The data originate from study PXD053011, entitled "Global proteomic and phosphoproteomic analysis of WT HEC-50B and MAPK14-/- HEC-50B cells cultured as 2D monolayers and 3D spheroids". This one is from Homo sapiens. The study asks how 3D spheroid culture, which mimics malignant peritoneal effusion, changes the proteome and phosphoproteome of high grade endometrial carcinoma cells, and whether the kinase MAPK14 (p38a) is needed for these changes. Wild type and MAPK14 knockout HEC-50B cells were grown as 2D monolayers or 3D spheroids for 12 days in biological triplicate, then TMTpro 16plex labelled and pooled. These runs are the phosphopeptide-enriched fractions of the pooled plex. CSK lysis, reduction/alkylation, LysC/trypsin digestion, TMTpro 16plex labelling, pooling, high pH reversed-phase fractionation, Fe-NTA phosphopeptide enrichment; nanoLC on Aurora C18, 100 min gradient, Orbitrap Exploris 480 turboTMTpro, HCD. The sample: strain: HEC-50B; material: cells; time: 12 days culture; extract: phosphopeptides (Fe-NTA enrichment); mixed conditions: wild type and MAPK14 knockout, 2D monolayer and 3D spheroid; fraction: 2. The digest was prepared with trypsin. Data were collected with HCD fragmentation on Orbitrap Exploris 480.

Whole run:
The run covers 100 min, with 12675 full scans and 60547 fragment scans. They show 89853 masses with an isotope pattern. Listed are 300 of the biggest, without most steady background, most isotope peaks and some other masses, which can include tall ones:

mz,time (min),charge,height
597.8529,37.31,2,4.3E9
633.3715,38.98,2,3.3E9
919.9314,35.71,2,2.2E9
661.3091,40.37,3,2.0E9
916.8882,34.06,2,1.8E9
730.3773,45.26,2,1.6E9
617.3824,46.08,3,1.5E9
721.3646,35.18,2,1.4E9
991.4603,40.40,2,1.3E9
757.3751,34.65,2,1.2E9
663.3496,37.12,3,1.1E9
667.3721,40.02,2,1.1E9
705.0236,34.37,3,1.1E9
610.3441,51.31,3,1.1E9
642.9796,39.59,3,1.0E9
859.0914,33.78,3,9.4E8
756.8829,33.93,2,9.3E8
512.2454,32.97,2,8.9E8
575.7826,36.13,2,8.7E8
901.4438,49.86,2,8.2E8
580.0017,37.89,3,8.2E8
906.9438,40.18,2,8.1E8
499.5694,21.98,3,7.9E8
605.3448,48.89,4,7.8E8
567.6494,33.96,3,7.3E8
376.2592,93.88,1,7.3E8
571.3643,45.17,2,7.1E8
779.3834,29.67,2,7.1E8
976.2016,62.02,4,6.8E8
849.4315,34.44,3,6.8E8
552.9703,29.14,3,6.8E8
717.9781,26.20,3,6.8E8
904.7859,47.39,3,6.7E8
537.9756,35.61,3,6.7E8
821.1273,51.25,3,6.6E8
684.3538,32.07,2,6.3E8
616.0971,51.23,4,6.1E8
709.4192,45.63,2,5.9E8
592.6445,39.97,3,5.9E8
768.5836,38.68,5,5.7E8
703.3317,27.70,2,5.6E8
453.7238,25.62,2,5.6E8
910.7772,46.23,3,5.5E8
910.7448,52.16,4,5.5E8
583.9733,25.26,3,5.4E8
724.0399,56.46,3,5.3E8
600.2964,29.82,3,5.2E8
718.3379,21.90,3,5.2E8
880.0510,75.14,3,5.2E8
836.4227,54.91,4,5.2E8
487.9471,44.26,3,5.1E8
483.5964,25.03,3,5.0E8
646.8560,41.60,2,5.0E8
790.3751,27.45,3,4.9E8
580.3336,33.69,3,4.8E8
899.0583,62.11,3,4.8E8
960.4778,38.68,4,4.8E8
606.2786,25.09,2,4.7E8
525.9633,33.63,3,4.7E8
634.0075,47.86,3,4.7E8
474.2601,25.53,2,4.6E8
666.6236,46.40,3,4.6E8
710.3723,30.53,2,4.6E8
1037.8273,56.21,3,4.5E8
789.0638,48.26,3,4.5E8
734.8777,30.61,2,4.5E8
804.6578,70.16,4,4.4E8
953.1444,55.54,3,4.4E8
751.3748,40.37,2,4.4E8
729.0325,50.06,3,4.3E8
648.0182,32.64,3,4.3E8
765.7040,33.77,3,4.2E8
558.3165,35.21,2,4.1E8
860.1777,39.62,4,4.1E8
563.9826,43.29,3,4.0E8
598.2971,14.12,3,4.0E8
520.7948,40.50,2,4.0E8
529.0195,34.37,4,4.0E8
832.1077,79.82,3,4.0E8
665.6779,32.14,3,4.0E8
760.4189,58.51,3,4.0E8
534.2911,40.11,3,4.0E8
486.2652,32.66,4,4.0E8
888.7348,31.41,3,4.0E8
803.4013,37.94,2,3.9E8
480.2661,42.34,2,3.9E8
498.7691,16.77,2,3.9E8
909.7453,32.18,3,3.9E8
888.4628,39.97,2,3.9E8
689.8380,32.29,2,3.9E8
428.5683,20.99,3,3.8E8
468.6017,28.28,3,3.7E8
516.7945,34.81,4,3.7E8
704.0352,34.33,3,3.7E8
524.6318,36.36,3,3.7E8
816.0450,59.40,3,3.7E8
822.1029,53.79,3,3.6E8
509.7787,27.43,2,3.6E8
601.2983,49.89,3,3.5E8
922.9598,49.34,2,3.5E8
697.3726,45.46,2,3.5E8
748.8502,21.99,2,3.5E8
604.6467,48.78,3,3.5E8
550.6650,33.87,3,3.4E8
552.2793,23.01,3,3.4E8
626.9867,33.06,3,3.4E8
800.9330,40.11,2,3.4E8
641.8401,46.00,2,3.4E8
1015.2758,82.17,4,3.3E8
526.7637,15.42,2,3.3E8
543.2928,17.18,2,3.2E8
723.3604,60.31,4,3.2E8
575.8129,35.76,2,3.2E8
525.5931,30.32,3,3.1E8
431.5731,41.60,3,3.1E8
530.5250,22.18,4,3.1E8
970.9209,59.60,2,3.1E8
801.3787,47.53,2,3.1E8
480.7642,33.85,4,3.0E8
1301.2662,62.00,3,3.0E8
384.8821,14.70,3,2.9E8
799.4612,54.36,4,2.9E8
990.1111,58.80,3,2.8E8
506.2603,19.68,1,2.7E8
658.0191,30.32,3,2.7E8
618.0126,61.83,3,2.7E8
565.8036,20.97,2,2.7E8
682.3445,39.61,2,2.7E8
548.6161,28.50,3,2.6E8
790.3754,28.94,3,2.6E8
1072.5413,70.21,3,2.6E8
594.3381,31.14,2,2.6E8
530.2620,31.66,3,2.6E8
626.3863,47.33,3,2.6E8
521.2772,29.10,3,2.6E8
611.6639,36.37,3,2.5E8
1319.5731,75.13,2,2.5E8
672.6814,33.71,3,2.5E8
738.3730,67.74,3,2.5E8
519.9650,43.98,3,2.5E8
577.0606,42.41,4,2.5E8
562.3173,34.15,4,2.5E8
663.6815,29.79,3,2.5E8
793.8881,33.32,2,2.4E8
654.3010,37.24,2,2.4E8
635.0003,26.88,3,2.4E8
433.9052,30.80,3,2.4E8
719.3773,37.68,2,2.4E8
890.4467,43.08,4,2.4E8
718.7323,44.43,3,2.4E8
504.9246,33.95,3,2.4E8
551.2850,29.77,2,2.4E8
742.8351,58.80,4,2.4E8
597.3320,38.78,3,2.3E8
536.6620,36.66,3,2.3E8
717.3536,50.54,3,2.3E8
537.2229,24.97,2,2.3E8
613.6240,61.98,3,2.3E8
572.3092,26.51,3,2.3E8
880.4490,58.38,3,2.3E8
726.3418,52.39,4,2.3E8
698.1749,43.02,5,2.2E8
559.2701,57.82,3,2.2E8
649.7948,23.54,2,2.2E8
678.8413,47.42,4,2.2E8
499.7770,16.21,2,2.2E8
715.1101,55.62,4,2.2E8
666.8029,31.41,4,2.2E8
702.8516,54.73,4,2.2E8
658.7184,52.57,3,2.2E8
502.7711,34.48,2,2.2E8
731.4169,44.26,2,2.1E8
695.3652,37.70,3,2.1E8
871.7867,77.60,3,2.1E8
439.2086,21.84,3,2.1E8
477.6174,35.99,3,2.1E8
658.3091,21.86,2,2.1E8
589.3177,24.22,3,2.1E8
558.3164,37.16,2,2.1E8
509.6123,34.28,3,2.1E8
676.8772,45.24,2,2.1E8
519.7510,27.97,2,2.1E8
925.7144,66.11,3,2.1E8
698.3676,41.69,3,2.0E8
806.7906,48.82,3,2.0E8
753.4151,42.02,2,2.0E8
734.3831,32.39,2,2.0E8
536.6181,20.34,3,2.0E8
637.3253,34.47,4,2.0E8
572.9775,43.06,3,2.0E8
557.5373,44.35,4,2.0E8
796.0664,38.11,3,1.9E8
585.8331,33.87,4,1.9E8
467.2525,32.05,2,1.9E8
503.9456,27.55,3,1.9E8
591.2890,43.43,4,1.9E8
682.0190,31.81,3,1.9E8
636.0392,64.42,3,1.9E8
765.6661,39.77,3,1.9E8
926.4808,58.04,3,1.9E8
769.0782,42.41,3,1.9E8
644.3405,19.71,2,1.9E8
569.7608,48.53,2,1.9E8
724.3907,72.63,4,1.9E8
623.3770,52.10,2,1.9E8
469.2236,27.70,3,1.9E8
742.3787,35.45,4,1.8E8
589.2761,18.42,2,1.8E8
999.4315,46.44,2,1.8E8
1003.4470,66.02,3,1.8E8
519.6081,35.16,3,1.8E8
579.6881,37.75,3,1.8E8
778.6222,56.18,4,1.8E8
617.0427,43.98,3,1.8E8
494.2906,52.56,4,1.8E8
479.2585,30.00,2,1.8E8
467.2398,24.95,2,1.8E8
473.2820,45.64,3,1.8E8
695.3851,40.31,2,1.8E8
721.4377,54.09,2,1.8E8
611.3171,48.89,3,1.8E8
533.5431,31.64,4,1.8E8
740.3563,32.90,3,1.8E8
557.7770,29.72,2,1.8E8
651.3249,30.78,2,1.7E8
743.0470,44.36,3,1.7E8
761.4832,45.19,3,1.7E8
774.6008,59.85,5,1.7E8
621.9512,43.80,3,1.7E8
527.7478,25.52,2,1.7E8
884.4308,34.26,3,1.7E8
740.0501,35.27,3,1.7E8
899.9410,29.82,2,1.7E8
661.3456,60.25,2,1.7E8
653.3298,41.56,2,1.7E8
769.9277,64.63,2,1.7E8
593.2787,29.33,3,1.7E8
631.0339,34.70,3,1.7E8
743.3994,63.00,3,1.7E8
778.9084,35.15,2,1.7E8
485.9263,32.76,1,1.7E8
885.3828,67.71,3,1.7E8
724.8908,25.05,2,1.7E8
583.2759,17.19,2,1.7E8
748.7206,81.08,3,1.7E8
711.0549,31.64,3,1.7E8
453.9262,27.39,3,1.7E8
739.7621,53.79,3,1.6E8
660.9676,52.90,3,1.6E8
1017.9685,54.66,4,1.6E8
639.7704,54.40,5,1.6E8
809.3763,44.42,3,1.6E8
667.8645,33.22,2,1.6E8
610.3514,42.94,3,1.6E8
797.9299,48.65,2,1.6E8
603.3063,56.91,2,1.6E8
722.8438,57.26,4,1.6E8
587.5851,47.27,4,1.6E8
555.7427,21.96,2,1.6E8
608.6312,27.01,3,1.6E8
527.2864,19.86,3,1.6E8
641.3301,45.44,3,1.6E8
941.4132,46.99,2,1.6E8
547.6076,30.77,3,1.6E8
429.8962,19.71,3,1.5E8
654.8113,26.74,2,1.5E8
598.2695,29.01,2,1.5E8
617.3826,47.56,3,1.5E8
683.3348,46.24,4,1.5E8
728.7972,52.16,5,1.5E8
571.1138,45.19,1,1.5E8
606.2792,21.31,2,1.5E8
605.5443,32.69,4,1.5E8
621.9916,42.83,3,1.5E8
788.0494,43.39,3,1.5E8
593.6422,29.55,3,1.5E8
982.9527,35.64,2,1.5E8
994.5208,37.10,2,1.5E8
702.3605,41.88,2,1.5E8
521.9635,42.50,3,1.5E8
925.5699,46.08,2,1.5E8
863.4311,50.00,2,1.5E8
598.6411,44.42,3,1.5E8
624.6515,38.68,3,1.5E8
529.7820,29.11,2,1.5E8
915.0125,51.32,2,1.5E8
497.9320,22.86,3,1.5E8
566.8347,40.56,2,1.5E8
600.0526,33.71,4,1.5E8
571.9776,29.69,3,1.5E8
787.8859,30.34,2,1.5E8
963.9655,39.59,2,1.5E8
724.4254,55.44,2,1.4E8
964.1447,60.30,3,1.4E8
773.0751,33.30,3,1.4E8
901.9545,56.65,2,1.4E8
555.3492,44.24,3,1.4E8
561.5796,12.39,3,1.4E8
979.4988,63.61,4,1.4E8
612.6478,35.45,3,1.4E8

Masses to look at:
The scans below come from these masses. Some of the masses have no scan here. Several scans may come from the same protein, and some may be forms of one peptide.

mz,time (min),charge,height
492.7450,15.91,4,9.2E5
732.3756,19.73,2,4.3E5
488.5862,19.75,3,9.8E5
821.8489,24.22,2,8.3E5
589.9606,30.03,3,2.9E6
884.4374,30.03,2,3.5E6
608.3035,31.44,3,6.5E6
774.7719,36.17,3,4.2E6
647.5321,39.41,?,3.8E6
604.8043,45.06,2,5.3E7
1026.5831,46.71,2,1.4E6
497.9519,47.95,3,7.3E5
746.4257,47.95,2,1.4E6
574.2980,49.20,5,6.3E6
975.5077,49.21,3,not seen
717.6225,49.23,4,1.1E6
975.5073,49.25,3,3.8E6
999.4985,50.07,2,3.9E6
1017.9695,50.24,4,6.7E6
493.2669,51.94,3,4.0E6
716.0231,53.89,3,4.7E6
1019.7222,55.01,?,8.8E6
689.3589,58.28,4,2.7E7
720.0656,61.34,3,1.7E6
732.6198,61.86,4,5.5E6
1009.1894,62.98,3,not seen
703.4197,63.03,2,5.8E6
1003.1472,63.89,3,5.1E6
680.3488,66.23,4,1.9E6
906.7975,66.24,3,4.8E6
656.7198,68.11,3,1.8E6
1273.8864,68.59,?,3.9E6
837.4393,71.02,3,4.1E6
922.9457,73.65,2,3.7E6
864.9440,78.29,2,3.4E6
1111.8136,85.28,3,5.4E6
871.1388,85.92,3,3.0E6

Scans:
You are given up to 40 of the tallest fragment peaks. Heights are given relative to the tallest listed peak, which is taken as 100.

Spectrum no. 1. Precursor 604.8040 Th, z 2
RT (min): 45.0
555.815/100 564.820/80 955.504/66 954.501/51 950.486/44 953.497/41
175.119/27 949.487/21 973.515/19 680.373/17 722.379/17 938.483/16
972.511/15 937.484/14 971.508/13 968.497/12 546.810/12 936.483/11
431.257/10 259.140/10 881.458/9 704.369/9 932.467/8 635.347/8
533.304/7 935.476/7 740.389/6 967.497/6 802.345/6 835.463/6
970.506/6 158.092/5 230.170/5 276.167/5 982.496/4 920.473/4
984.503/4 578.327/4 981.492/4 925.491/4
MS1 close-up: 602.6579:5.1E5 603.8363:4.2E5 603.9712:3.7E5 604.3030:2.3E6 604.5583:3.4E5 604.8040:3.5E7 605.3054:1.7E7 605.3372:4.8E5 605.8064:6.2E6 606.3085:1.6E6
Peptide call: [TMTpro]-GS[Phospho]FGSITR
Probability: 99%
Protein: Filamin-C (FLNC, Q14315)
Fragment assignments:
ion	m/z
y1-NH3	158.092
y1	175.119
y2-NH3	259.140
y2	276.167
b2-H3PO4	431.257
y5	533.304
parent-H3PO4++	555.815
b3-H3PO4	578.327
b4-H3PO4	635.347
y6	680.373
b5-H3PO4	722.379
b5-H2O	802.345
b6-H3PO4	835.463

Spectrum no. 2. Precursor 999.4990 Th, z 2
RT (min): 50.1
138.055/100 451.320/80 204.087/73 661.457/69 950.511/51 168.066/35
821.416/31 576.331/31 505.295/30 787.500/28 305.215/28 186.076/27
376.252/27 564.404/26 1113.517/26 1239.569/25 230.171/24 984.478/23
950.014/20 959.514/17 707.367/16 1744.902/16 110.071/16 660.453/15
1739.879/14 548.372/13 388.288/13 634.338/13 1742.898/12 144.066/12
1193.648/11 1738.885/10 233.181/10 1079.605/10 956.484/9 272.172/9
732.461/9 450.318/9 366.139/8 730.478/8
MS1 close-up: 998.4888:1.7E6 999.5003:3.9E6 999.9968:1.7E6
Peptide call: [TMTpro]-AEAMNYEGS[Phospho]PIK[TMTpro]
Probability: 99%
Protein: Nucleophosmin (NPM1, P06748)
Fragment assignments:
ion	m/z
tag ion	305.215
b1	376.252
y1	451.320
b2	505.295
y2	564.404
b3	576.331
y3	661.457
b4	707.367
y4-H3PO4	730.478
y5-H3PO4	787.500
b5	821.416
parent-H3PO4++	950.511
a6	956.484
b6	984.478
y7-H3PO4	1079.605
b7	1113.517
y8-H3PO4	1193.648
b9-H3PO4	1239.569

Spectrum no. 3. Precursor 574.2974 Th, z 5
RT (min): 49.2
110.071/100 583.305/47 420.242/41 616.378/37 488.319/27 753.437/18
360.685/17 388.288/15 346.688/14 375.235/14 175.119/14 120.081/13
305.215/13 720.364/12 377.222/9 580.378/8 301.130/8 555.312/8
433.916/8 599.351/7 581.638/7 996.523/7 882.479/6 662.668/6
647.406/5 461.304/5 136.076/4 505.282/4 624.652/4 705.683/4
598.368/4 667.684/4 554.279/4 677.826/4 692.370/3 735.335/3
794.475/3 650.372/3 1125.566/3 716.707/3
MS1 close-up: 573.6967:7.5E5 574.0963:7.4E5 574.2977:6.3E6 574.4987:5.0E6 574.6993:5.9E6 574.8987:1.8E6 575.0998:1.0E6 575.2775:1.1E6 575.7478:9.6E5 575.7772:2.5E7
Peptide call: [TMTpro]-DYHFK[TMTpro]VDNDENEHQLSLR
Probability: 99%
Protein: Nucleophosmin (NPM1, P06748)
Fragment assignments:
ion	m/z
Imm-H	110.071
Imm-F	120.081
Imm-Y	136.076
y1	175.119
YH internal	301.130
tag ion	305.215
b3++	360.685
y3	375.235
y6++	377.222
b1	420.242
b5+++	433.916
y4	488.319
b7+++	505.282
y9-H2O++	554.279
a2	555.312
FK[TMTpro] internal	580.378
b9+++	581.638
b2	583.305
y5-H2O	598.368
y5-NH3	599.351
y5	616.378
b10+++	624.652
K[TMTpro]VD internal	647.406
b5++	650.372
b11+++	662.668
y14+++	667.684
y11++	677.826
a3	692.370
b12+++	705.683
y15+++	716.707
b3	720.364
y12++	735.335
y6	753.437
FK[TMTpro]VD internal	794.475
y7	882.479
y8	996.523
y9	1125.566

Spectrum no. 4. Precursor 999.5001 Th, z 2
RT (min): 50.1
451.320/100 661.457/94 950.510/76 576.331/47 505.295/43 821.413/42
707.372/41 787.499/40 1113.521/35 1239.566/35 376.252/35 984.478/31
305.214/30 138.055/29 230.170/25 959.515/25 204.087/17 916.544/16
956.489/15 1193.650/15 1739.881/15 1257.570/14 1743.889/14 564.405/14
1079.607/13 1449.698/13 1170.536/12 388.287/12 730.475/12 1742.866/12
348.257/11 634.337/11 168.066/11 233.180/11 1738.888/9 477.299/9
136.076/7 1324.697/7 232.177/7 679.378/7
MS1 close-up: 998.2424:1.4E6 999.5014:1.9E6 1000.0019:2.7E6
Same precursor as scan 2 and at about the same time. The peaks in common include scan 2's b3, b4, b5, b6, b7, y1, y2 and y3.
Peptide call: [TMTpro]-AEAMNYEGS[Phospho]PIK[TMTpro]
Probability: 99%
Protein: Nucleophosmin (NPM1, P06748)
Fragment assignments:
ion	m/z
Imm-Y	136.076
tag ion	305.214
a1	348.257
b1	376.252
y1	451.320
a2	477.299
b2	505.295
y2	564.405
b3	576.331
y3	661.457
a4	679.378
b4	707.372
y4-H3PO4	730.475
y5-H3PO4	787.499
b5	821.413
y6-H3PO4	916.544
parent-H3PO4++	950.510
a6	956.489
b6	984.478
y7-H3PO4	1079.607
b7	1113.521
b8	1170.536
y8-H3PO4	1193.650
b9-H3PO4	1239.566
y9-H3PO4	1324.697
b11-H3PO4	1449.698

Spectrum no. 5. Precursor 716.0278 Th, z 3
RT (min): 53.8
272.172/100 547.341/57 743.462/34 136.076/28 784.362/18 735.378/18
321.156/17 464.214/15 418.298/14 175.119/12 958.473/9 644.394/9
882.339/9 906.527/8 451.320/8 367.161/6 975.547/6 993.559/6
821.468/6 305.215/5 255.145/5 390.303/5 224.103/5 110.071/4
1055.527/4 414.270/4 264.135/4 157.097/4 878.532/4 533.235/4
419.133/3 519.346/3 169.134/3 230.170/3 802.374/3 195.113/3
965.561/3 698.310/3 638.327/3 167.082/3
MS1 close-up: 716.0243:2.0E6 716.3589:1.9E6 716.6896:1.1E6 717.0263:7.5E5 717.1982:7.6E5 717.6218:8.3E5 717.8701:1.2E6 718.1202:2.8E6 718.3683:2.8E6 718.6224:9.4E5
Peptide call: [TMTpro]-LEPVYSPPGS[Phospho]PPPGDPR
Probability: 90%
Protein: Ribosomal protein S6 kinase alpha-4 (RPS6KA4, O75676)
Fragment assignments:
ion	m/z
Imm-Y	136.076
y1	175.119
PP internal	195.113
y2-NH3	255.145
y2	272.172
tag ion	305.215
PPGD internal	367.161
a1	390.303
b1	418.298
PPGS[Phospho] internal	419.133
PPPGD internal	464.214
a2	519.346
b2	547.341
y6	638.327
b3	644.394
y7	735.378
b4	743.462
a5	878.532
b5	906.527
y10-H3PO4	958.473
a6	965.561
b6-H2O	975.547
b6	993.559
y11-H3PO4	1055.527

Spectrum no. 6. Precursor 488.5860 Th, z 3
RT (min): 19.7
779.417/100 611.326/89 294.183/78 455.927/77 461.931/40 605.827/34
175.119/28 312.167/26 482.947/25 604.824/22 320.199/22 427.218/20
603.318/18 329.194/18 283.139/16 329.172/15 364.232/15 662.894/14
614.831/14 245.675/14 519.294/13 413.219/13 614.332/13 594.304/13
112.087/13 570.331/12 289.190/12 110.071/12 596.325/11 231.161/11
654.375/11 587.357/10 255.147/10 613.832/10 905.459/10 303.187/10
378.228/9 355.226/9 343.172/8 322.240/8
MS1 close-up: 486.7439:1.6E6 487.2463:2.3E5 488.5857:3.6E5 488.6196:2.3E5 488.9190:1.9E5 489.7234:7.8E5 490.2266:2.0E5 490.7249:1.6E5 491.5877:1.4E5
Peptide call: [TMTpro]-RGS[Phospho]PAPANPGR
Probability: 99%
Protein: Ribosomal protein S6 kinase alpha-4 (RPS6KA4, O75676)
Fragment assignments:
ion	m/z
Imm-R-NH3	112.087
y1	175.119
b1++	231.161
PAN internal	283.139
b3-H3PO4++	294.183
y3-NH3	312.167
y3	329.194
b3++	343.172
b5-H3PO4++	378.228
b5++	427.218
parent-H3PO4+++	455.927
b8-H3PO4++	519.294
b3-H3PO4	587.357
y6-NH3	594.304
y6	611.326
y8	779.417
y10-H3PO4	905.459

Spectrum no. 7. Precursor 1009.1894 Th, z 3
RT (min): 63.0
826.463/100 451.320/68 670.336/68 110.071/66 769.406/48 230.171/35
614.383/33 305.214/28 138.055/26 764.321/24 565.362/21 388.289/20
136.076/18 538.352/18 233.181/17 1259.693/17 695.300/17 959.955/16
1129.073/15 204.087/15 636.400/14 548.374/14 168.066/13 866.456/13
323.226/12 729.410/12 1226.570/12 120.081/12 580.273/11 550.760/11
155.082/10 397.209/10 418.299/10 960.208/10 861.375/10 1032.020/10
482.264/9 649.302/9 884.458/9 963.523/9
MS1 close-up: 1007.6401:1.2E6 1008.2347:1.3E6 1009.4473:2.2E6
Peptide call: [TMTpro]-SYDVPPPPMEPDHPFYSNISK[TMTpro]
Probability: 90%
Protein: Phosphoglycerate mutase 1 (PGAM1, P18669) (or a close relative)
Fragment assignments:
ion	m/z
Imm-H	110.071
Imm-F	120.081
Imm-Y	136.076
tag ion	305.214
y1	451.320
y2	538.352
PPPPME internal	649.302
b3	670.336
b4	769.406
b5	866.456
b6	963.523
y15++	1032.020
y17++	1129.073
y8	1259.693

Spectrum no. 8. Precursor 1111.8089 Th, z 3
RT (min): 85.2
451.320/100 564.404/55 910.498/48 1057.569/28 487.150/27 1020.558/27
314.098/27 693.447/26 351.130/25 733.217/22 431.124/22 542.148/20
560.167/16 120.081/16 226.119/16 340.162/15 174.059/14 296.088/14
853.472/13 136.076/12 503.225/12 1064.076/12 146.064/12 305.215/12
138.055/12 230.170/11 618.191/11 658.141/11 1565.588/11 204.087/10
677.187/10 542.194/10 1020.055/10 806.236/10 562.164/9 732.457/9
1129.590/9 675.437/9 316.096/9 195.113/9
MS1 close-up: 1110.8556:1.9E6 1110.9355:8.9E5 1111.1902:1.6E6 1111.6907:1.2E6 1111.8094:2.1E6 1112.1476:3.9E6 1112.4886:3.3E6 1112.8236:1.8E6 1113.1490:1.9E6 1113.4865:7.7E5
Peptide call: [Acetyl]-MEDS[Phospho]MDMDMSPLRPQNYLFGC[Carbamidomethyl]ELK[TMTpro]
Probability: 80%
Lower-ranked matches: [Acetyl]-MEDSMDMDMS[Phospho]PLRPQNYLFGC[Carbamidomethyl]ELK[TMTpro] (confidence 10%)
Protein: Nucleophosmin (NPM1, P06748)
Fragment assignments under the best match:
ion	m/z
Imm-F	120.081
Imm-Y	136.076
a1	146.064
b1	174.059
PQ internal	226.119
tag ion	305.215
PQN internal	340.162
y1	451.320
b4-H3PO4	487.150
PQNY internal	503.225
y2	564.404
b5-H3PO4	618.191
y3-H2O	675.437
y3	693.447
b6-H3PO4	733.217
y4	853.472
y5	910.498
y14++	1020.055
y6	1057.569

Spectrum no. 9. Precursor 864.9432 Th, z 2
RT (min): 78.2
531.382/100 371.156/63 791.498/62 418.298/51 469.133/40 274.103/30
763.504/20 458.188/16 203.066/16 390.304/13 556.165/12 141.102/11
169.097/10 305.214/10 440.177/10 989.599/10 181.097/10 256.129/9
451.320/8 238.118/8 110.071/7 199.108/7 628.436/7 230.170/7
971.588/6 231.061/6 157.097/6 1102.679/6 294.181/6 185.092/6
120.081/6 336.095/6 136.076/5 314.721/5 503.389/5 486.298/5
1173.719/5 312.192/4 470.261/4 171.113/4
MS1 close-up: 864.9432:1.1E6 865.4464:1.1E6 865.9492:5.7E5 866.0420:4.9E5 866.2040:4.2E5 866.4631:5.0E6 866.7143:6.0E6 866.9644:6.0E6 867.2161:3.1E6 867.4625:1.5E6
Peptide call: [TMTpro]-LLPYPTLASPAS[Phospho]D
Probability: 99%
Protein: TCF3 fusion partner (TFPT, P0C1Z6)
Fragment assignments:
ion	m/z
Imm-Y	136.076
PA-CO internal	141.102
SP-CO internal	157.097
PA internal	169.097
PT-CO internal	171.113
PT-H2O internal	181.097
SP internal	185.092
PT internal	199.108
y2-H3PO4	203.066
ASP-H2O internal	238.118
ASP internal	256.129
y3-H3PO4	274.103
PTL-H2O internal	294.181
tag ion	305.214
PTL internal	312.192
PAS[Phospho] internal	336.095
y4-H3PO4	371.156
a1	390.304
b1	418.298
y5-H3PO4	458.188
y4	469.133
PTLAS internal	470.261
a2	503.389
b2	531.382
y5	556.165
b3	628.436
a4	763.504
b4	791.498
b6-H2O	971.588
b6	989.599
b7	1102.679
b8	1173.719

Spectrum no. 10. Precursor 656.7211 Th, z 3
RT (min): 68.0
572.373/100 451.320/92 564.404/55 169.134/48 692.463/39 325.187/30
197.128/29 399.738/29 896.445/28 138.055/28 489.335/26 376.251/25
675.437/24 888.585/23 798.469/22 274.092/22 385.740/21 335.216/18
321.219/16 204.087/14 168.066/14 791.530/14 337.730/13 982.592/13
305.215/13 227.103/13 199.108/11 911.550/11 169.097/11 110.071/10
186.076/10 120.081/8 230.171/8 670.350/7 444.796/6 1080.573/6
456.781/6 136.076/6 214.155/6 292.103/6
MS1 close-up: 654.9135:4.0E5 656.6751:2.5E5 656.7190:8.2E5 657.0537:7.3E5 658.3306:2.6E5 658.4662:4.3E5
Peptide call: [TMTpro]-ALT[Phospho]PELAPVQIK[TMTpro]
Probability: 99%
Protein: TCF3 fusion partner (TFPT, P0C1Z6)
Fragment assignments:
ion	m/z
AP internal	169.097
PV-CO internal	169.134
PV internal	197.128
PE-CO internal	199.108
PE internal	227.103
tag ion	305.215
PVQ internal	325.187
b1	376.251
y5++	444.796
y1	451.320
b2	489.335
y2	564.404
b3-H3PO4	572.373
b3	670.350
y3-NH3	675.437
y3	692.463
y4	791.530
b5-H3PO4	798.469
y5	888.585
b5	896.445
b6-H3PO4	911.550
b7-H3PO4	982.592
b7	1080.573

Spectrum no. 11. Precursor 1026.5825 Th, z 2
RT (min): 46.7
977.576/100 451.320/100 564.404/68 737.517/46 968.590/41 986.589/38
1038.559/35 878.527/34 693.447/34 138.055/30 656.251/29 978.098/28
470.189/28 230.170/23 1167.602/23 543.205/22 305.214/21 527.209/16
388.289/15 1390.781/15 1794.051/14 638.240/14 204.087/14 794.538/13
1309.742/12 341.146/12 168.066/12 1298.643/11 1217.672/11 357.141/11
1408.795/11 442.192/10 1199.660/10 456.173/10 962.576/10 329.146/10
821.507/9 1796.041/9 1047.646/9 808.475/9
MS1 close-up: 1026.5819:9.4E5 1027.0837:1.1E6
Peptide call: [TMTpro]-K[TMTpro]GPSS[Phospho]VEDIK[TMTpro]
Probability: 50%
Lower-ranked matches: [TMTpro]-K[TMTpro]GPS[Phospho]SVEDIK[TMTpro] (confidence 50%)
Protein: Nucleophosmin (NPM1, P06748)
Fragment assignments under the best match:
ion	m/z
tag ion	305.214
y1	451.320
y2	564.404
b1	737.517
b2	794.538
y4	808.475
b5-H3PO4	1047.646
y9-H3PO4	1217.672
b8-H3PO4	1390.781

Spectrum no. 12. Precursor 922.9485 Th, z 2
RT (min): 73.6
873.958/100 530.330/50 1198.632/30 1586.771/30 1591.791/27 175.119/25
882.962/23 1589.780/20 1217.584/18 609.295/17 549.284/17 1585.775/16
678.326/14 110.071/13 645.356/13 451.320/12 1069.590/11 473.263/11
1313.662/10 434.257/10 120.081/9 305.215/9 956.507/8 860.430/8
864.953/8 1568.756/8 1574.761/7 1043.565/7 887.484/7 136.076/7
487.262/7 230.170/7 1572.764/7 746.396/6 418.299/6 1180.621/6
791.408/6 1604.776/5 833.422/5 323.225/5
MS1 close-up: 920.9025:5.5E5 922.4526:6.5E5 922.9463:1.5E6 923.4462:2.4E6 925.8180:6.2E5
Peptide call: [TMTpro]-EDEIS[Phospho]LEDLIER
Probability: 99%
Protein: Zinc finger CCCH domain-containing protein 15 (ZC3H15, Q8WU90)
Fragment assignments:
ion	m/z
y1	175.119
tag ion	305.215
b1	434.257
y4	530.330
b2	549.284
y5	645.356
b3	678.326
b4	791.408
b5-H3PO4	860.430
parent-H3PO4++	873.958
y7	887.484
y8-H3PO4	956.507
y9-H3PO4	1069.590
y10-H3PO4	1198.632
b8-H3PO4	1217.584
y11-H3PO4	1313.662

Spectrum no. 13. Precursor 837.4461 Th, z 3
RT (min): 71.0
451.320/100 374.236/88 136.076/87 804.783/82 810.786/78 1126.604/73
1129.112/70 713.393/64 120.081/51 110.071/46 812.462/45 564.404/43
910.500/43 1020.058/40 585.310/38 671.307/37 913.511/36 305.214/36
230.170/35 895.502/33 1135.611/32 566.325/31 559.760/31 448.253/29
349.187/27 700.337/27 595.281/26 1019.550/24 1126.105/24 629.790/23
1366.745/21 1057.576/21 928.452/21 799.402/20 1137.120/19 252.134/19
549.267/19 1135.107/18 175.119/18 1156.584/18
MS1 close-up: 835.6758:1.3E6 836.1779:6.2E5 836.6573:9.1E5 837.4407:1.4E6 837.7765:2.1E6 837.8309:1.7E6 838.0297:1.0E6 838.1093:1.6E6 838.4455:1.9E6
Peptide call: [TMTpro]-S[Phospho]PLRPQNYLFGC[Carbamidomethyl]ELK[TMTpro]
Probability: 60%
Lower-ranked matches: anything else (confidence 40%)
Protein: Nucleophosmin (NPM1, P06748), if the peptide is right
Fragment assignments:
ion	m/z
Imm-F	120.081
Imm-Y	136.076
tag ion	305.214
y1	451.320
y2	564.404
parent-H3PO4+++	804.783
y5	910.500
y14++	1020.058
y6	1057.576

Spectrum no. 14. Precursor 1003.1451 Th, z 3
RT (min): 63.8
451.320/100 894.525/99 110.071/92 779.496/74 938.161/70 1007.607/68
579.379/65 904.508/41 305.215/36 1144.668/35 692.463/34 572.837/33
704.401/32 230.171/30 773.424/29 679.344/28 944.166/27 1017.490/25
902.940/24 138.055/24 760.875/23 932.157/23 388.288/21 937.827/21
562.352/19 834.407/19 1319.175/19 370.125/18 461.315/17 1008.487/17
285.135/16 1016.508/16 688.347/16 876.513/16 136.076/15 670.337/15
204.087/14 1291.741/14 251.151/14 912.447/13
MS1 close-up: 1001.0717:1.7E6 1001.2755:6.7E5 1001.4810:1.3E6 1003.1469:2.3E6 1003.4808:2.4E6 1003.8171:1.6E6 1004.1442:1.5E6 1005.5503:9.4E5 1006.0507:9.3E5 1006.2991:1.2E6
Peptide call: [TMTpro]-RNES[Phospho]S[Phospho]SSVQNYFHLDSLQK[TMTpro]
Probability: 15%
Lower-ranked matches: [TMTpro]-RNES[Phospho]SS[Phospho]SVQNYFHLDSLQK[TMTpro] (confidence 15%); [TMTpro]-RNES[Phospho]SSS[Phospho]VQNYFHLDSLQK[TMTpro] (confidence 10%); [TMTpro]-RNESS[Phospho]S[Phospho]SVQNYFHLDSLQK[TMTpro] (confidence 10%); anything else (confidence 50%)
Protein: Trafficking kinesin-binding protein 1 (TRAK1, Q9UPV9), if the peptide is right
Fragment assignments under the best match:
ion	m/z
Imm-H	110.071
Imm-Y	136.076
HL internal	251.151
FH internal	285.135
tag ion	305.215
y1	451.320
b1	461.315
y2-NH3	562.352
y7++	572.837
y2	579.379
y3	692.463
b3	704.401
b4-H3PO4	773.424
y4	779.496
y5-H2O	876.513
y5	894.525
y6	1007.607
y7	1144.668
y8	1291.741

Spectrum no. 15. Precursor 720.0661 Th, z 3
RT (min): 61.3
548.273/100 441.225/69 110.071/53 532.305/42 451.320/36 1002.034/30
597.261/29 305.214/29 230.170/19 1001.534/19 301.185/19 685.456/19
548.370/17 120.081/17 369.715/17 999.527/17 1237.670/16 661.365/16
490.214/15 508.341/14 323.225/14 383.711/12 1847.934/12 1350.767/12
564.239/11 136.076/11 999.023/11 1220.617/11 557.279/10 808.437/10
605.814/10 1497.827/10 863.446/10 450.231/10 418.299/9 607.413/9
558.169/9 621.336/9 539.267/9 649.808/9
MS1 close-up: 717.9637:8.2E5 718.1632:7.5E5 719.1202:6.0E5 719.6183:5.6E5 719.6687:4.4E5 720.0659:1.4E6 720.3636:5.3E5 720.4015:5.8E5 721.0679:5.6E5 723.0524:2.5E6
Peptide call: [TMTpro]-PMQFLGDEETVRK[TMTpro]
Probability: 80%
Lower-ranked matches: anything else (confidence 20%)
Protein: Phosphoglycerate mutase 1 (PGAM1, P18669) (or a close relative), if the peptide is right
Fragment assignments:
ion	m/z
Imm-F	120.081
tag ion	305.214
y1	451.320
y2	607.413
b3	661.365
b4	808.437
y8	1237.670
y9	1350.767
y10	1497.827

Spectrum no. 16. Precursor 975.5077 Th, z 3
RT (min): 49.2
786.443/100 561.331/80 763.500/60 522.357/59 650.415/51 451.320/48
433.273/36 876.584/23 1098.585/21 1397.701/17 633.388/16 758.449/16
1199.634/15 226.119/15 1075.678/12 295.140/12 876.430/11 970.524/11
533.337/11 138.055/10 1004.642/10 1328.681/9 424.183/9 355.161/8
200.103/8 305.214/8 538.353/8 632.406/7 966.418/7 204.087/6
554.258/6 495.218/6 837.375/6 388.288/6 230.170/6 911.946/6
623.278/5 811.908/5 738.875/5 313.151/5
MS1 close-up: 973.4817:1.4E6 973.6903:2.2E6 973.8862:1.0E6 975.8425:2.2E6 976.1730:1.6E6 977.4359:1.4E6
Peptide call: [TMTpro]-QQPQPSQTES[Phospho]PQEAQIIQAK[TMTpro]
Probability: 99%
Protein: G1/S-specific cyclin-E2 (CCNE2, O96020)
Fragment assignments:
ion	m/z
AQ internal	200.103
QP internal	226.119
QPS-H2O internal	295.140
tag ion	305.214
QPS internal	313.151
PQE internal	355.161
b1	433.273
y1	451.320
y2	522.357
a2	533.337
PQEAQ internal	554.258
b2	561.331
y3-H2O	632.406
y3-NH3	633.388
y3	650.415
a4	758.449
y4	763.500
b4	786.443
y5	876.584
b6	970.524
y6	1004.642
y7	1075.678
b7	1098.585
b8	1199.634
b9	1328.681
b10-H3PO4	1397.701

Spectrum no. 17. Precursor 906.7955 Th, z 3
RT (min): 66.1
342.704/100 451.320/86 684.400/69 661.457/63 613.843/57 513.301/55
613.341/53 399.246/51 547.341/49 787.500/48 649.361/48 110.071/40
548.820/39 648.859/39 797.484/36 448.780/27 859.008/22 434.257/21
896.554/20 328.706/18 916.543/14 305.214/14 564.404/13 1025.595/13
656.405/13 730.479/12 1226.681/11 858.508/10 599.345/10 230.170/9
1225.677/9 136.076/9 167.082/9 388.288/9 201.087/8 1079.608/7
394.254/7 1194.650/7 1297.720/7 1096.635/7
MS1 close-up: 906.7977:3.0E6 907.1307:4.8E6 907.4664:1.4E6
Relative to scan 4, this peptide measures about 720.38 Da heavier. Shared peaks include that scan's y1, y2 and y3. Moved by the same mass: scan 4's b1 to 1096.635 (b7 here), b2 to 1225.677 (b8 here).
Peptide call: [TMTpro]-ELHIVEAEAMNYEGS[Phospho]PIK[TMTpro]
Probability: 99%
Protein: Nucleophosmin (NPM1, P06748)
Fragment assignments:
ion	m/z
Imm-H	110.071
Imm-Y	136.076
EA internal	201.087
tag ion	305.214
b3++	342.704
y5-H3PO4++	394.254
b4++	399.246
b1	434.257
b5++	448.780
y1	451.320
b6++	513.301
b2	547.341
b7++	548.820
y2	564.404
b8++	613.341
b8++ M+1	613.843
b9++	648.859
b9++ M+1	649.361
a3	656.405
y3	661.457
b3	684.400
y4-H3PO4	730.479
y5-H3PO4	787.500
b4	797.484
b5	896.554
y6-H3PO4	916.543
b6	1025.595
y7-H3PO4	1079.608
b7	1096.635
b8	1225.677
b8 M+1	1226.681

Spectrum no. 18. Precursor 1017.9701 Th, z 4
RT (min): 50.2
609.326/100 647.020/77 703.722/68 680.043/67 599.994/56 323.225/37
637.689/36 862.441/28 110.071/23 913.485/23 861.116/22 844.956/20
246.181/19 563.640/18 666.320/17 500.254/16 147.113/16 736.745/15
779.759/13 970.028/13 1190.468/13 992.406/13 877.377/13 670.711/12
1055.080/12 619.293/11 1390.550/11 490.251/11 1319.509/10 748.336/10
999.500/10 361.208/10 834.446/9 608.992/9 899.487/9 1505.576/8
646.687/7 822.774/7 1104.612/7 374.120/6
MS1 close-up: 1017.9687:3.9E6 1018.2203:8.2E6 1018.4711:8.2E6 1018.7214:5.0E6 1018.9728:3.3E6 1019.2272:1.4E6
Peptide call: [TMTpro]-C[Carbamidomethyl]GSGPVHIS[Phospho]GQHLVAVEEDAESEDEEEEDVK[TMTpro]
Probability: 35%
Lower-ranked matches: [TMTpro]-C[Carbamidomethyl]GSGPVHISGQHLVAVEEDAES[Phospho]EDEEEEDVK[TMTpro] (confidence 20%); anything else (confidence 45%)
Protein: Nucleophosmin (NPM1, P06748), if the peptide is right
Fragment assignments under the best match:
ion	m/z
Imm-H	110.071
b7++	500.254
b4	666.320
y10-NH3++	748.336
a6	834.446
b6	862.441
b7	999.500

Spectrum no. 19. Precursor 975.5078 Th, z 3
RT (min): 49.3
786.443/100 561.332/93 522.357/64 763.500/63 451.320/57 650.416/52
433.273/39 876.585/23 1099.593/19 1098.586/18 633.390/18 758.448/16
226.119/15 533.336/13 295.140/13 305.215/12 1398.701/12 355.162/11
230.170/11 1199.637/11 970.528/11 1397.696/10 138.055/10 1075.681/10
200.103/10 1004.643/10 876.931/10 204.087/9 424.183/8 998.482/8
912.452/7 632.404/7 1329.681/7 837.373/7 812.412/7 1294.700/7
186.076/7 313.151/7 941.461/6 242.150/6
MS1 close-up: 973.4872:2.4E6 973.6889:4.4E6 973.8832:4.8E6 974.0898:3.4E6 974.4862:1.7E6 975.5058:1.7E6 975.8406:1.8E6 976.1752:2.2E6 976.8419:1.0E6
The same precursor as scan 16 and at about the same time. Recurring here: that scan's b8, y1, y2, y3, y4, y5, y6 and y7.
Peptide call: [TMTpro]-QQPQPSQTES[Phospho]PQEAQIIQAK[TMTpro]
Probability: 98%
Protein: G1/S-specific cyclin-E2 (CCNE2, O96020)
Fragment assignments:
ion	m/z
AQ internal	200.103
QP internal	226.119
QI internal	242.150
QPS-H2O internal	295.140
tag ion	305.215
QPS internal	313.151
PQE internal	355.162
b1	433.273
y1	451.320
y2	522.357
a2	533.336
b2	561.332
y3-H2O	632.404
y3-NH3	633.390
y3	650.416
a4	758.448
y4	763.500
b4	786.443
y5	876.585
b6	970.528
y6	1004.643
y7	1075.681
b7	1098.586
b7 M+1	1099.593
b8	1199.637
b10-H3PO4	1397.696
b10-H3PO4 M+1	1398.701

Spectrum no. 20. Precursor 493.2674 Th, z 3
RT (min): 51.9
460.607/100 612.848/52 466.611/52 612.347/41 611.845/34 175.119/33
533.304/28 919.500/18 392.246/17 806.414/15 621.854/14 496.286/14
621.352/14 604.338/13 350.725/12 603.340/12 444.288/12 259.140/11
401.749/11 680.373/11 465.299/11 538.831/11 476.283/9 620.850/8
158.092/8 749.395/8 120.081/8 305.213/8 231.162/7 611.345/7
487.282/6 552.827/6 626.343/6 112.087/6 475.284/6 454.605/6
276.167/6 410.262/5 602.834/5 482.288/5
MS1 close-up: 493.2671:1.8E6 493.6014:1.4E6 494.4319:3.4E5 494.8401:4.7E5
Against scan 1, the neutral mass is about 269.19 Da heavier. Shared peaks include scan 1's y1, y2, y5 and y6.
Peptide call: [TMTpro]-RLGS[Phospho]FGSITR
Probability: 99%
Protein: Filamin-C (FLNC, Q14315)
Fragment assignments:
ion	m/z
Imm-R-NH3	112.087
Imm-F	120.081
y1-NH3	158.092
y1	175.119
b1++	231.162
y2-NH3	259.140
y2	276.167
tag ion	305.213
b4-H3PO4++	350.725
parent-H3PO4+++	460.607
y4	476.283
b7-H3PO4++	496.286
y5	533.304
b8-H3PO4++	552.827
y6	680.373
y7-H3PO4	749.395
y8-H3PO4	806.414
y9-H3PO4	919.500

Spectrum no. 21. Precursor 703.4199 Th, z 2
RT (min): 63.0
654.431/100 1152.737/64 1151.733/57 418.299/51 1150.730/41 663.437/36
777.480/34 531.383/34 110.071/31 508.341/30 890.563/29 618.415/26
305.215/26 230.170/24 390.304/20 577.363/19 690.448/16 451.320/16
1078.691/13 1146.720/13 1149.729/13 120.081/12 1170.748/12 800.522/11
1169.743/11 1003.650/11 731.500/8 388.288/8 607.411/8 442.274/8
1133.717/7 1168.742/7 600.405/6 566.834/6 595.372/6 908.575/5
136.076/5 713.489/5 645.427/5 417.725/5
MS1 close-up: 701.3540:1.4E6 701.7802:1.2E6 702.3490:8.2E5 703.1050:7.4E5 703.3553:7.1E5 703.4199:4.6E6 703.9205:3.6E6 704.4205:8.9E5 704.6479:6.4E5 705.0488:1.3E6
Peptide call: [TMTpro]-LLSIS[Phospho]GK[TMTpro]
Probability: 70%
Lower-ranked matches: [TMTpro]-LLSLS[Phospho]GK[TMTpro] (confidence 25%)
Protein: Nucleophosmin (NPM1, P06748) (or a close relative)
Fragment assignments under the best match:
ion	m/z
tag ion	305.215
a1	390.304
b1	418.299
y1	451.320
y2	508.341
b2	531.383
y3-H3PO4	577.363
b3-H2O	600.405
b3	618.415
parent-H3PO4++	654.431
y4-H3PO4	690.448
b4-H2O	713.489
b4	731.500
y5-H3PO4	777.480
b5-H3PO4	800.522
y6-H3PO4	890.563

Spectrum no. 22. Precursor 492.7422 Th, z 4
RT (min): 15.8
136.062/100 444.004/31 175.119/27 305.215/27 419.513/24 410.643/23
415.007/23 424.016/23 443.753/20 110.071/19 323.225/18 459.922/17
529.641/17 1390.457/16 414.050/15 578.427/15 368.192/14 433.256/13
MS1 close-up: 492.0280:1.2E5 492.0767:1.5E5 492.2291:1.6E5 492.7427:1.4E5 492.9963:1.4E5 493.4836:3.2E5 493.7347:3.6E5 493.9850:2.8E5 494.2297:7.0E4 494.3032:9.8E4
Peptide call: no peptide assigned

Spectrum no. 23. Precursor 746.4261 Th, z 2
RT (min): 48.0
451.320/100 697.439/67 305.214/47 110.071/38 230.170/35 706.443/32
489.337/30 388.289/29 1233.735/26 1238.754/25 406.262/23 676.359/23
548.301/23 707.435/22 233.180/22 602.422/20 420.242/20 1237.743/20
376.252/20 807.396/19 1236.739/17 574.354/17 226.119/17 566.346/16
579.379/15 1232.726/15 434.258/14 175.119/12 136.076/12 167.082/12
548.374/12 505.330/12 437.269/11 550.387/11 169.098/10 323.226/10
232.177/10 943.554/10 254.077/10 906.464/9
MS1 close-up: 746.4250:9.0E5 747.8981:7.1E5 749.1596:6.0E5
Peptide call: [TMTpro]-TVS[Phospho]LGAGAK[TMTpro]
Probability: 99%
Protein: Nucleophosmin (NPM1, P06748)
Fragment assignments:
ion	m/z
tag ion	305.214
b1	406.262
y1	451.320
b2	505.330
b3-H3PO4	574.354
y3	579.379
parent-H3PO4++	697.439
y5	707.435
b8-H3PO4	943.554

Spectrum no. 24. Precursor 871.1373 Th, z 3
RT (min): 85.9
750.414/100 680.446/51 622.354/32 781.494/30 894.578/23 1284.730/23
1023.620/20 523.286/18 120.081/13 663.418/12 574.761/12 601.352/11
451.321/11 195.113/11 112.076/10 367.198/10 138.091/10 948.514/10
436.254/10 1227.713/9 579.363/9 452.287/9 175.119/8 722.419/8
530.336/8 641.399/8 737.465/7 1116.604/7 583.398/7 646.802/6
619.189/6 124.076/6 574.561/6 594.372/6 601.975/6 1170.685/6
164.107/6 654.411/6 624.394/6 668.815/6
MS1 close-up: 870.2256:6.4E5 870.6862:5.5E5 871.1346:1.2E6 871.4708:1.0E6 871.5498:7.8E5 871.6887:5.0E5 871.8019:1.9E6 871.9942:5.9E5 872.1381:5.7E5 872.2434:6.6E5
Peptide call: [TMTpro]-MSVQPTVS[Phospho]LGGFEITPPVVLR
Probability: 95%
Protein: Nucleophosmin (NPM1, P06748)
Fragment assignments:
ion	m/z
Imm-F	120.081
y1	175.119
PP internal	195.113
b1	436.254
b2	523.286
y5	583.398
b3	622.354
y6-NH3	663.418
y6	680.446
a4	722.419
b4	750.414
y7	781.494
y8	894.578
b6	948.514
y9	1023.620
b8-H3PO4	1116.604
y10	1170.685
y11	1227.713
y12	1284.730

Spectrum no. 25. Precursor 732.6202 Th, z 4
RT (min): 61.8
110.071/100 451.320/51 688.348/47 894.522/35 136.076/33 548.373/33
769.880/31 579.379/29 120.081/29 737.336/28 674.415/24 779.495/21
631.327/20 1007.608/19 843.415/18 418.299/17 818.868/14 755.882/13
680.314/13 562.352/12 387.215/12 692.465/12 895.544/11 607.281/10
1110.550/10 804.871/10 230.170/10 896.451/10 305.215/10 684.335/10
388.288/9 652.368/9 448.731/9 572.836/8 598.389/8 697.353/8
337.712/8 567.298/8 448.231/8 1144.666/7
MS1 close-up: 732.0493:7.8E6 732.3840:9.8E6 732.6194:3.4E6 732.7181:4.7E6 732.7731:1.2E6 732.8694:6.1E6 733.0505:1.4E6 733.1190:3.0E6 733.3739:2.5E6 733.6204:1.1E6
Peptide call: [TMTpro]-RNES[Phospho]SSSVQNYFHLDSLQK[TMTpro]
Probability: 80%
Lower-ranked matches: [TMTpro]-RNESSS[Phospho]SVQNYFHLDSLQK[TMTpro] (confidence 5%); [TMTpro]-RNESS[Phospho]SSVQNYFHLDSLQK[TMTpro] (confidence 5%); [TMTpro]-RNESSSS[Phospho]VQNYFHLDSLQK[TMTpro] (confidence 5%)
Protein: Trafficking kinesin-binding protein 1 (TRAK1, Q9UPV9)
Fragment assignments under the best match:
ion	m/z
Imm-H	110.071
Imm-F	120.081
Imm-Y	136.076
tag ion	305.215
b4-H3PO4++	387.215
y1	451.320
y2-NH3	562.352
b8-H3PO4++	567.298
y7++	572.836
y2	579.379
b8-H2O++	607.281
b9-H3PO4++	631.327
b9++	680.314
b10-H3PO4++	688.348
y3	692.465
b10++	737.336
b11-H3PO4++	769.880
y4	779.495
b11++	818.868
b12-H3PO4++	843.415
y5	894.522
y6	1007.608
y7	1144.666

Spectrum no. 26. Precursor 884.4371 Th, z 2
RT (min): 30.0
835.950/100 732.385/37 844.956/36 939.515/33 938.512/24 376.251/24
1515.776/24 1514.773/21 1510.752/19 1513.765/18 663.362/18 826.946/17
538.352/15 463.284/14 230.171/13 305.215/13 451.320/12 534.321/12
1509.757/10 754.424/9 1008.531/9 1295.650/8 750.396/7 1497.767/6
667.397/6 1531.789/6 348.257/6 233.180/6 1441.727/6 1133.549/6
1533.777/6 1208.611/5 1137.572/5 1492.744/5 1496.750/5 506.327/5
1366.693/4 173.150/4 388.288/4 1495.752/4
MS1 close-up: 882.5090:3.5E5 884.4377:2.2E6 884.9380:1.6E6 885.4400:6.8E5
Peptide call: [TMTpro]-ASAES[Phospho]PSSESK[TMTpro]
Probability: 95%
Protein: Phosphatidylinositol 4,5-bisphosphate 3-kinase catalytic subunit gamma isoform (PIK3CG, P48736)
Fragment assignments:
ion	m/z
tag ion	305.215
a1	348.257
b1	376.251
y1	451.320
b2	463.284
a3	506.327
b3	534.321
y2	538.352
b4	663.362
y3	667.397
b5-H3PO4	732.385
y4	754.424
y6	938.512

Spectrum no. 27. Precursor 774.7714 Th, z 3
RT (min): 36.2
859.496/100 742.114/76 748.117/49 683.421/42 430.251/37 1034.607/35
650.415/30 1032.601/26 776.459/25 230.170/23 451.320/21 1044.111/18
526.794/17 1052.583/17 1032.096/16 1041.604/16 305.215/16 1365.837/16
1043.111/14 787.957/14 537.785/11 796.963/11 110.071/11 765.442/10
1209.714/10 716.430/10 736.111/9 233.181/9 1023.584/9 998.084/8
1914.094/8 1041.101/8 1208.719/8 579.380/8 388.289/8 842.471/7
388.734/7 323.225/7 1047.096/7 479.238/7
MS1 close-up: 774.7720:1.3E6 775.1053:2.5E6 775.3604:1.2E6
Peptide call: [TMTpro]-SIRDT[Phospho]PAK[TMTpro]N[Deamidated]AQK[TMTpro]
Probability: 70%
Lower-ranked matches: anything else (confidence 30%)
Protein: Nucleophosmin (NPM1, P06748), if the peptide is right
Fragment assignments:
ion	m/z
tag ion	305.215
b4++	388.734
b5-H3PO4++	430.251
y1	451.320
b5++	479.238
y2	579.380
y3	650.415
y7++	683.421
PAK[TMTpro]N[Deamidated] internal	716.430
parent-H3PO4+++	742.114
y4	765.442
b4	776.459
b9-H3PO4++	787.957
b5-H3PO4	859.496
y7	1365.837

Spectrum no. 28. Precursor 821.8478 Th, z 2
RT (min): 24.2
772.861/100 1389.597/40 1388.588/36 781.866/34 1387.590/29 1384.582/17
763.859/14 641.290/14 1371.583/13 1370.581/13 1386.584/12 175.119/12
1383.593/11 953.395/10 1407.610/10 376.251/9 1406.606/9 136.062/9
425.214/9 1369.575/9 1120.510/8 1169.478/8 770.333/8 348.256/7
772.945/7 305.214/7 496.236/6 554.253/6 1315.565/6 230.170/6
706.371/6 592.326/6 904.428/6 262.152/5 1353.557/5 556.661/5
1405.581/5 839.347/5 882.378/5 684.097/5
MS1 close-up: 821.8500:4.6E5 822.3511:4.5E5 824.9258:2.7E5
Peptide call: [TMTpro]-ASENS[Phospho]ESEYSR
Probability: 99%
Protein: Putative RNA polymerase II subunit B1 CTD phosphatase RPAP2 (RPAP2, Q8IXW5)
Fragment assignments:
ion	m/z
y1	175.119
y2	262.152
tag ion	305.214
a1	348.256
b1	376.251
y3	425.214
y4	554.253
b3	592.326
y5	641.290
b4	706.371
y6	770.333
parent-H3PO4++	772.861
y7-H3PO4	839.347
b6-H3PO4	904.428
y8-H3PO4	953.395
b8-H3PO4	1120.510
y10-H3PO4	1169.478

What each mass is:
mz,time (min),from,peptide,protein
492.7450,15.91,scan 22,unknown,-
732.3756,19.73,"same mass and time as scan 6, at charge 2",[TMTpro]-RGS[Phospho]PAPANPGR,RPS6KA4
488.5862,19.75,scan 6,[TMTpro]-RGS[Phospho]PAPANPGR,RPS6KA4
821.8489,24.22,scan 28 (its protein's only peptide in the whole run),[TMTpro]-ASENS[Phospho]ESEYSR,RPAP2 (rests on one peptide)
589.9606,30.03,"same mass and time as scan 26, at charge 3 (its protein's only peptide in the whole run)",[TMTpro]-ASAES[Phospho]PSSESK[TMTpro],PIK3CG (rests on one peptide)
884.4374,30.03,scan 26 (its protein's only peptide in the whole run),[TMTpro]-ASAES[Phospho]PSSESK[TMTpro],PIK3CG (rests on one peptide)
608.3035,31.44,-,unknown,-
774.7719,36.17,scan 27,[TMTpro]-SIRDT[Phospho]PAK[TMTpro]N[Deamidated]AQK[TMTpro] (uncertain),"NPM1, if the peptide is right"
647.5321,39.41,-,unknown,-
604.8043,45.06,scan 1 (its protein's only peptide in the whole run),[TMTpro]-GS[Phospho]FGSITR,FLNC (rests on one peptide)
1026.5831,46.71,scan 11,[TMTpro]-K[TMTpro]GPSS[Phospho]VEDIK[TMTpro] (site uncertain),NPM1
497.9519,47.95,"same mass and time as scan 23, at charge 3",[TMTpro]-TVS[Phospho]LGAGAK[TMTpro],NPM1
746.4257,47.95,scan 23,[TMTpro]-TVS[Phospho]LGAGAK[TMTpro],NPM1
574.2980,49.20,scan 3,[TMTpro]-DYHFK[TMTpro]VDNDENEHQLSLR,NPM1
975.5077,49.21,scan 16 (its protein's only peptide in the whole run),[TMTpro]-QQPQPSQTES[Phospho]PQEAQIIQAK[TMTpro],CCNE2 (rests on one peptide)
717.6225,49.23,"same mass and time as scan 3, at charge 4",[TMTpro]-DYHFK[TMTpro]VDNDENEHQLSLR,NPM1
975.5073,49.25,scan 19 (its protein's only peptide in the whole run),[TMTpro]-QQPQPSQTES[Phospho]PQEAQIIQAK[TMTpro],CCNE2 (rests on one peptide)
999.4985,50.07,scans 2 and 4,[TMTpro]-AEAMNYEGS[Phospho]PIK[TMTpro],NPM1
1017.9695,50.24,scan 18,[TMTpro]-C[Carbamidomethyl]GSGPVHIS[Phospho]GQHLVAVEEDAESEDEEEEDVK[TMTpro] (only a guess),"NPM1, if the peptide is right"
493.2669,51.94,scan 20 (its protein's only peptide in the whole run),[TMTpro]-RLGS[Phospho]FGSITR,FLNC (rests on one peptide)
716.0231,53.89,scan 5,[TMTpro]-LEPVYSPPGS[Phospho]PPPGDPR,RPS6KA4
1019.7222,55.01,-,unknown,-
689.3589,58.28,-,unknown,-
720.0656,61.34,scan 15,[TMTpro]-PMQFLGDEETVRK[TMTpro] (uncertain),"PGAM1 (or a close relative), if the peptide is right"
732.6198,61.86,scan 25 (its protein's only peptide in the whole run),[TMTpro]-RNES[Phospho]SSSVQNYFHLDSLQK[TMTpro] (site uncertain),TRAK1 (rests on one peptide)
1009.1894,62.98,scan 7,[TMTpro]-SYDVPPPPMEPDHPFYSNISK[TMTpro],PGAM1 (or a close relative)
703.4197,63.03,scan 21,[TMTpro]-LLSIS[Phospho]GK[TMTpro] (I or L uncertain),NPM1 (or a close relative)
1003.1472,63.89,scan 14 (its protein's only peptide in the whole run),[TMTpro]-RNES[Phospho]S[Phospho]SSVQNYFHLDSLQK[TMTpro] (only a guess),"TRAK1, if the peptide is right (rests on one peptide)"
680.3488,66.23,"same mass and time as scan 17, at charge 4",[TMTpro]-ELHIVEAEAMNYEGS[Phospho]PIK[TMTpro],NPM1
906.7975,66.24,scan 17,[TMTpro]-ELHIVEAEAMNYEGS[Phospho]PIK[TMTpro],NPM1
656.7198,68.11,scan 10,[TMTpro]-ALT[Phospho]PELAPVQIK[TMTpro],TFPT
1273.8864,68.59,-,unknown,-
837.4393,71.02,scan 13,[TMTpro]-S[Phospho]PLRPQNYLFGC[Carbamidomethyl]ELK[TMTpro] (uncertain),"NPM1, if the peptide is right"
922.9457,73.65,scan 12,[TMTpro]-EDEIS[Phospho]LEDLIER,ZC3H15
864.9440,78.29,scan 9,[TMTpro]-LLPYPTLASPAS[Phospho]D,TFPT
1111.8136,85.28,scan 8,[Acetyl]-MEDS[Phospho]MDMDMSPLRPQNYLFGC[Carbamidomethyl]ELK[TMTpro] (site uncertain),NPM1
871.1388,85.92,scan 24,[TMTpro]-MSVQPTVS[Phospho]LGGFEITPPVVLR,NPM1

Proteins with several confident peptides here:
- Scans 1 and 20: 2 peptides of Filamin-C (FLNC, Q14315). These scans cover residues 2230-2239 of its 2725 residues.
- Scans 2, 3, 4, 8, 11, 17, 21, 23 and 24: 8 peptides of Nucleophosmin (NPM1, P06748). These scans cover residues 1-24, 28-54, 56-73, 81-101, 135-141 and 239-248 of its 294 residues. 1 of the peptides could also come from a close relative. Scans 13, 18 and 27 may belong here too.
- Scans 5 and 6: 2 peptides of Ribosomal protein S6 kinase alpha-4 (RPS6KA4, O75676). These scans cover residues 338-354 and 743-753 of its 772 residues.
- Scans 9 and 10: 2 peptides of TCF3 fusion partner (TFPT, P0C1Z6). These scans cover residues 205-216 and 241-253 of its 253 residues.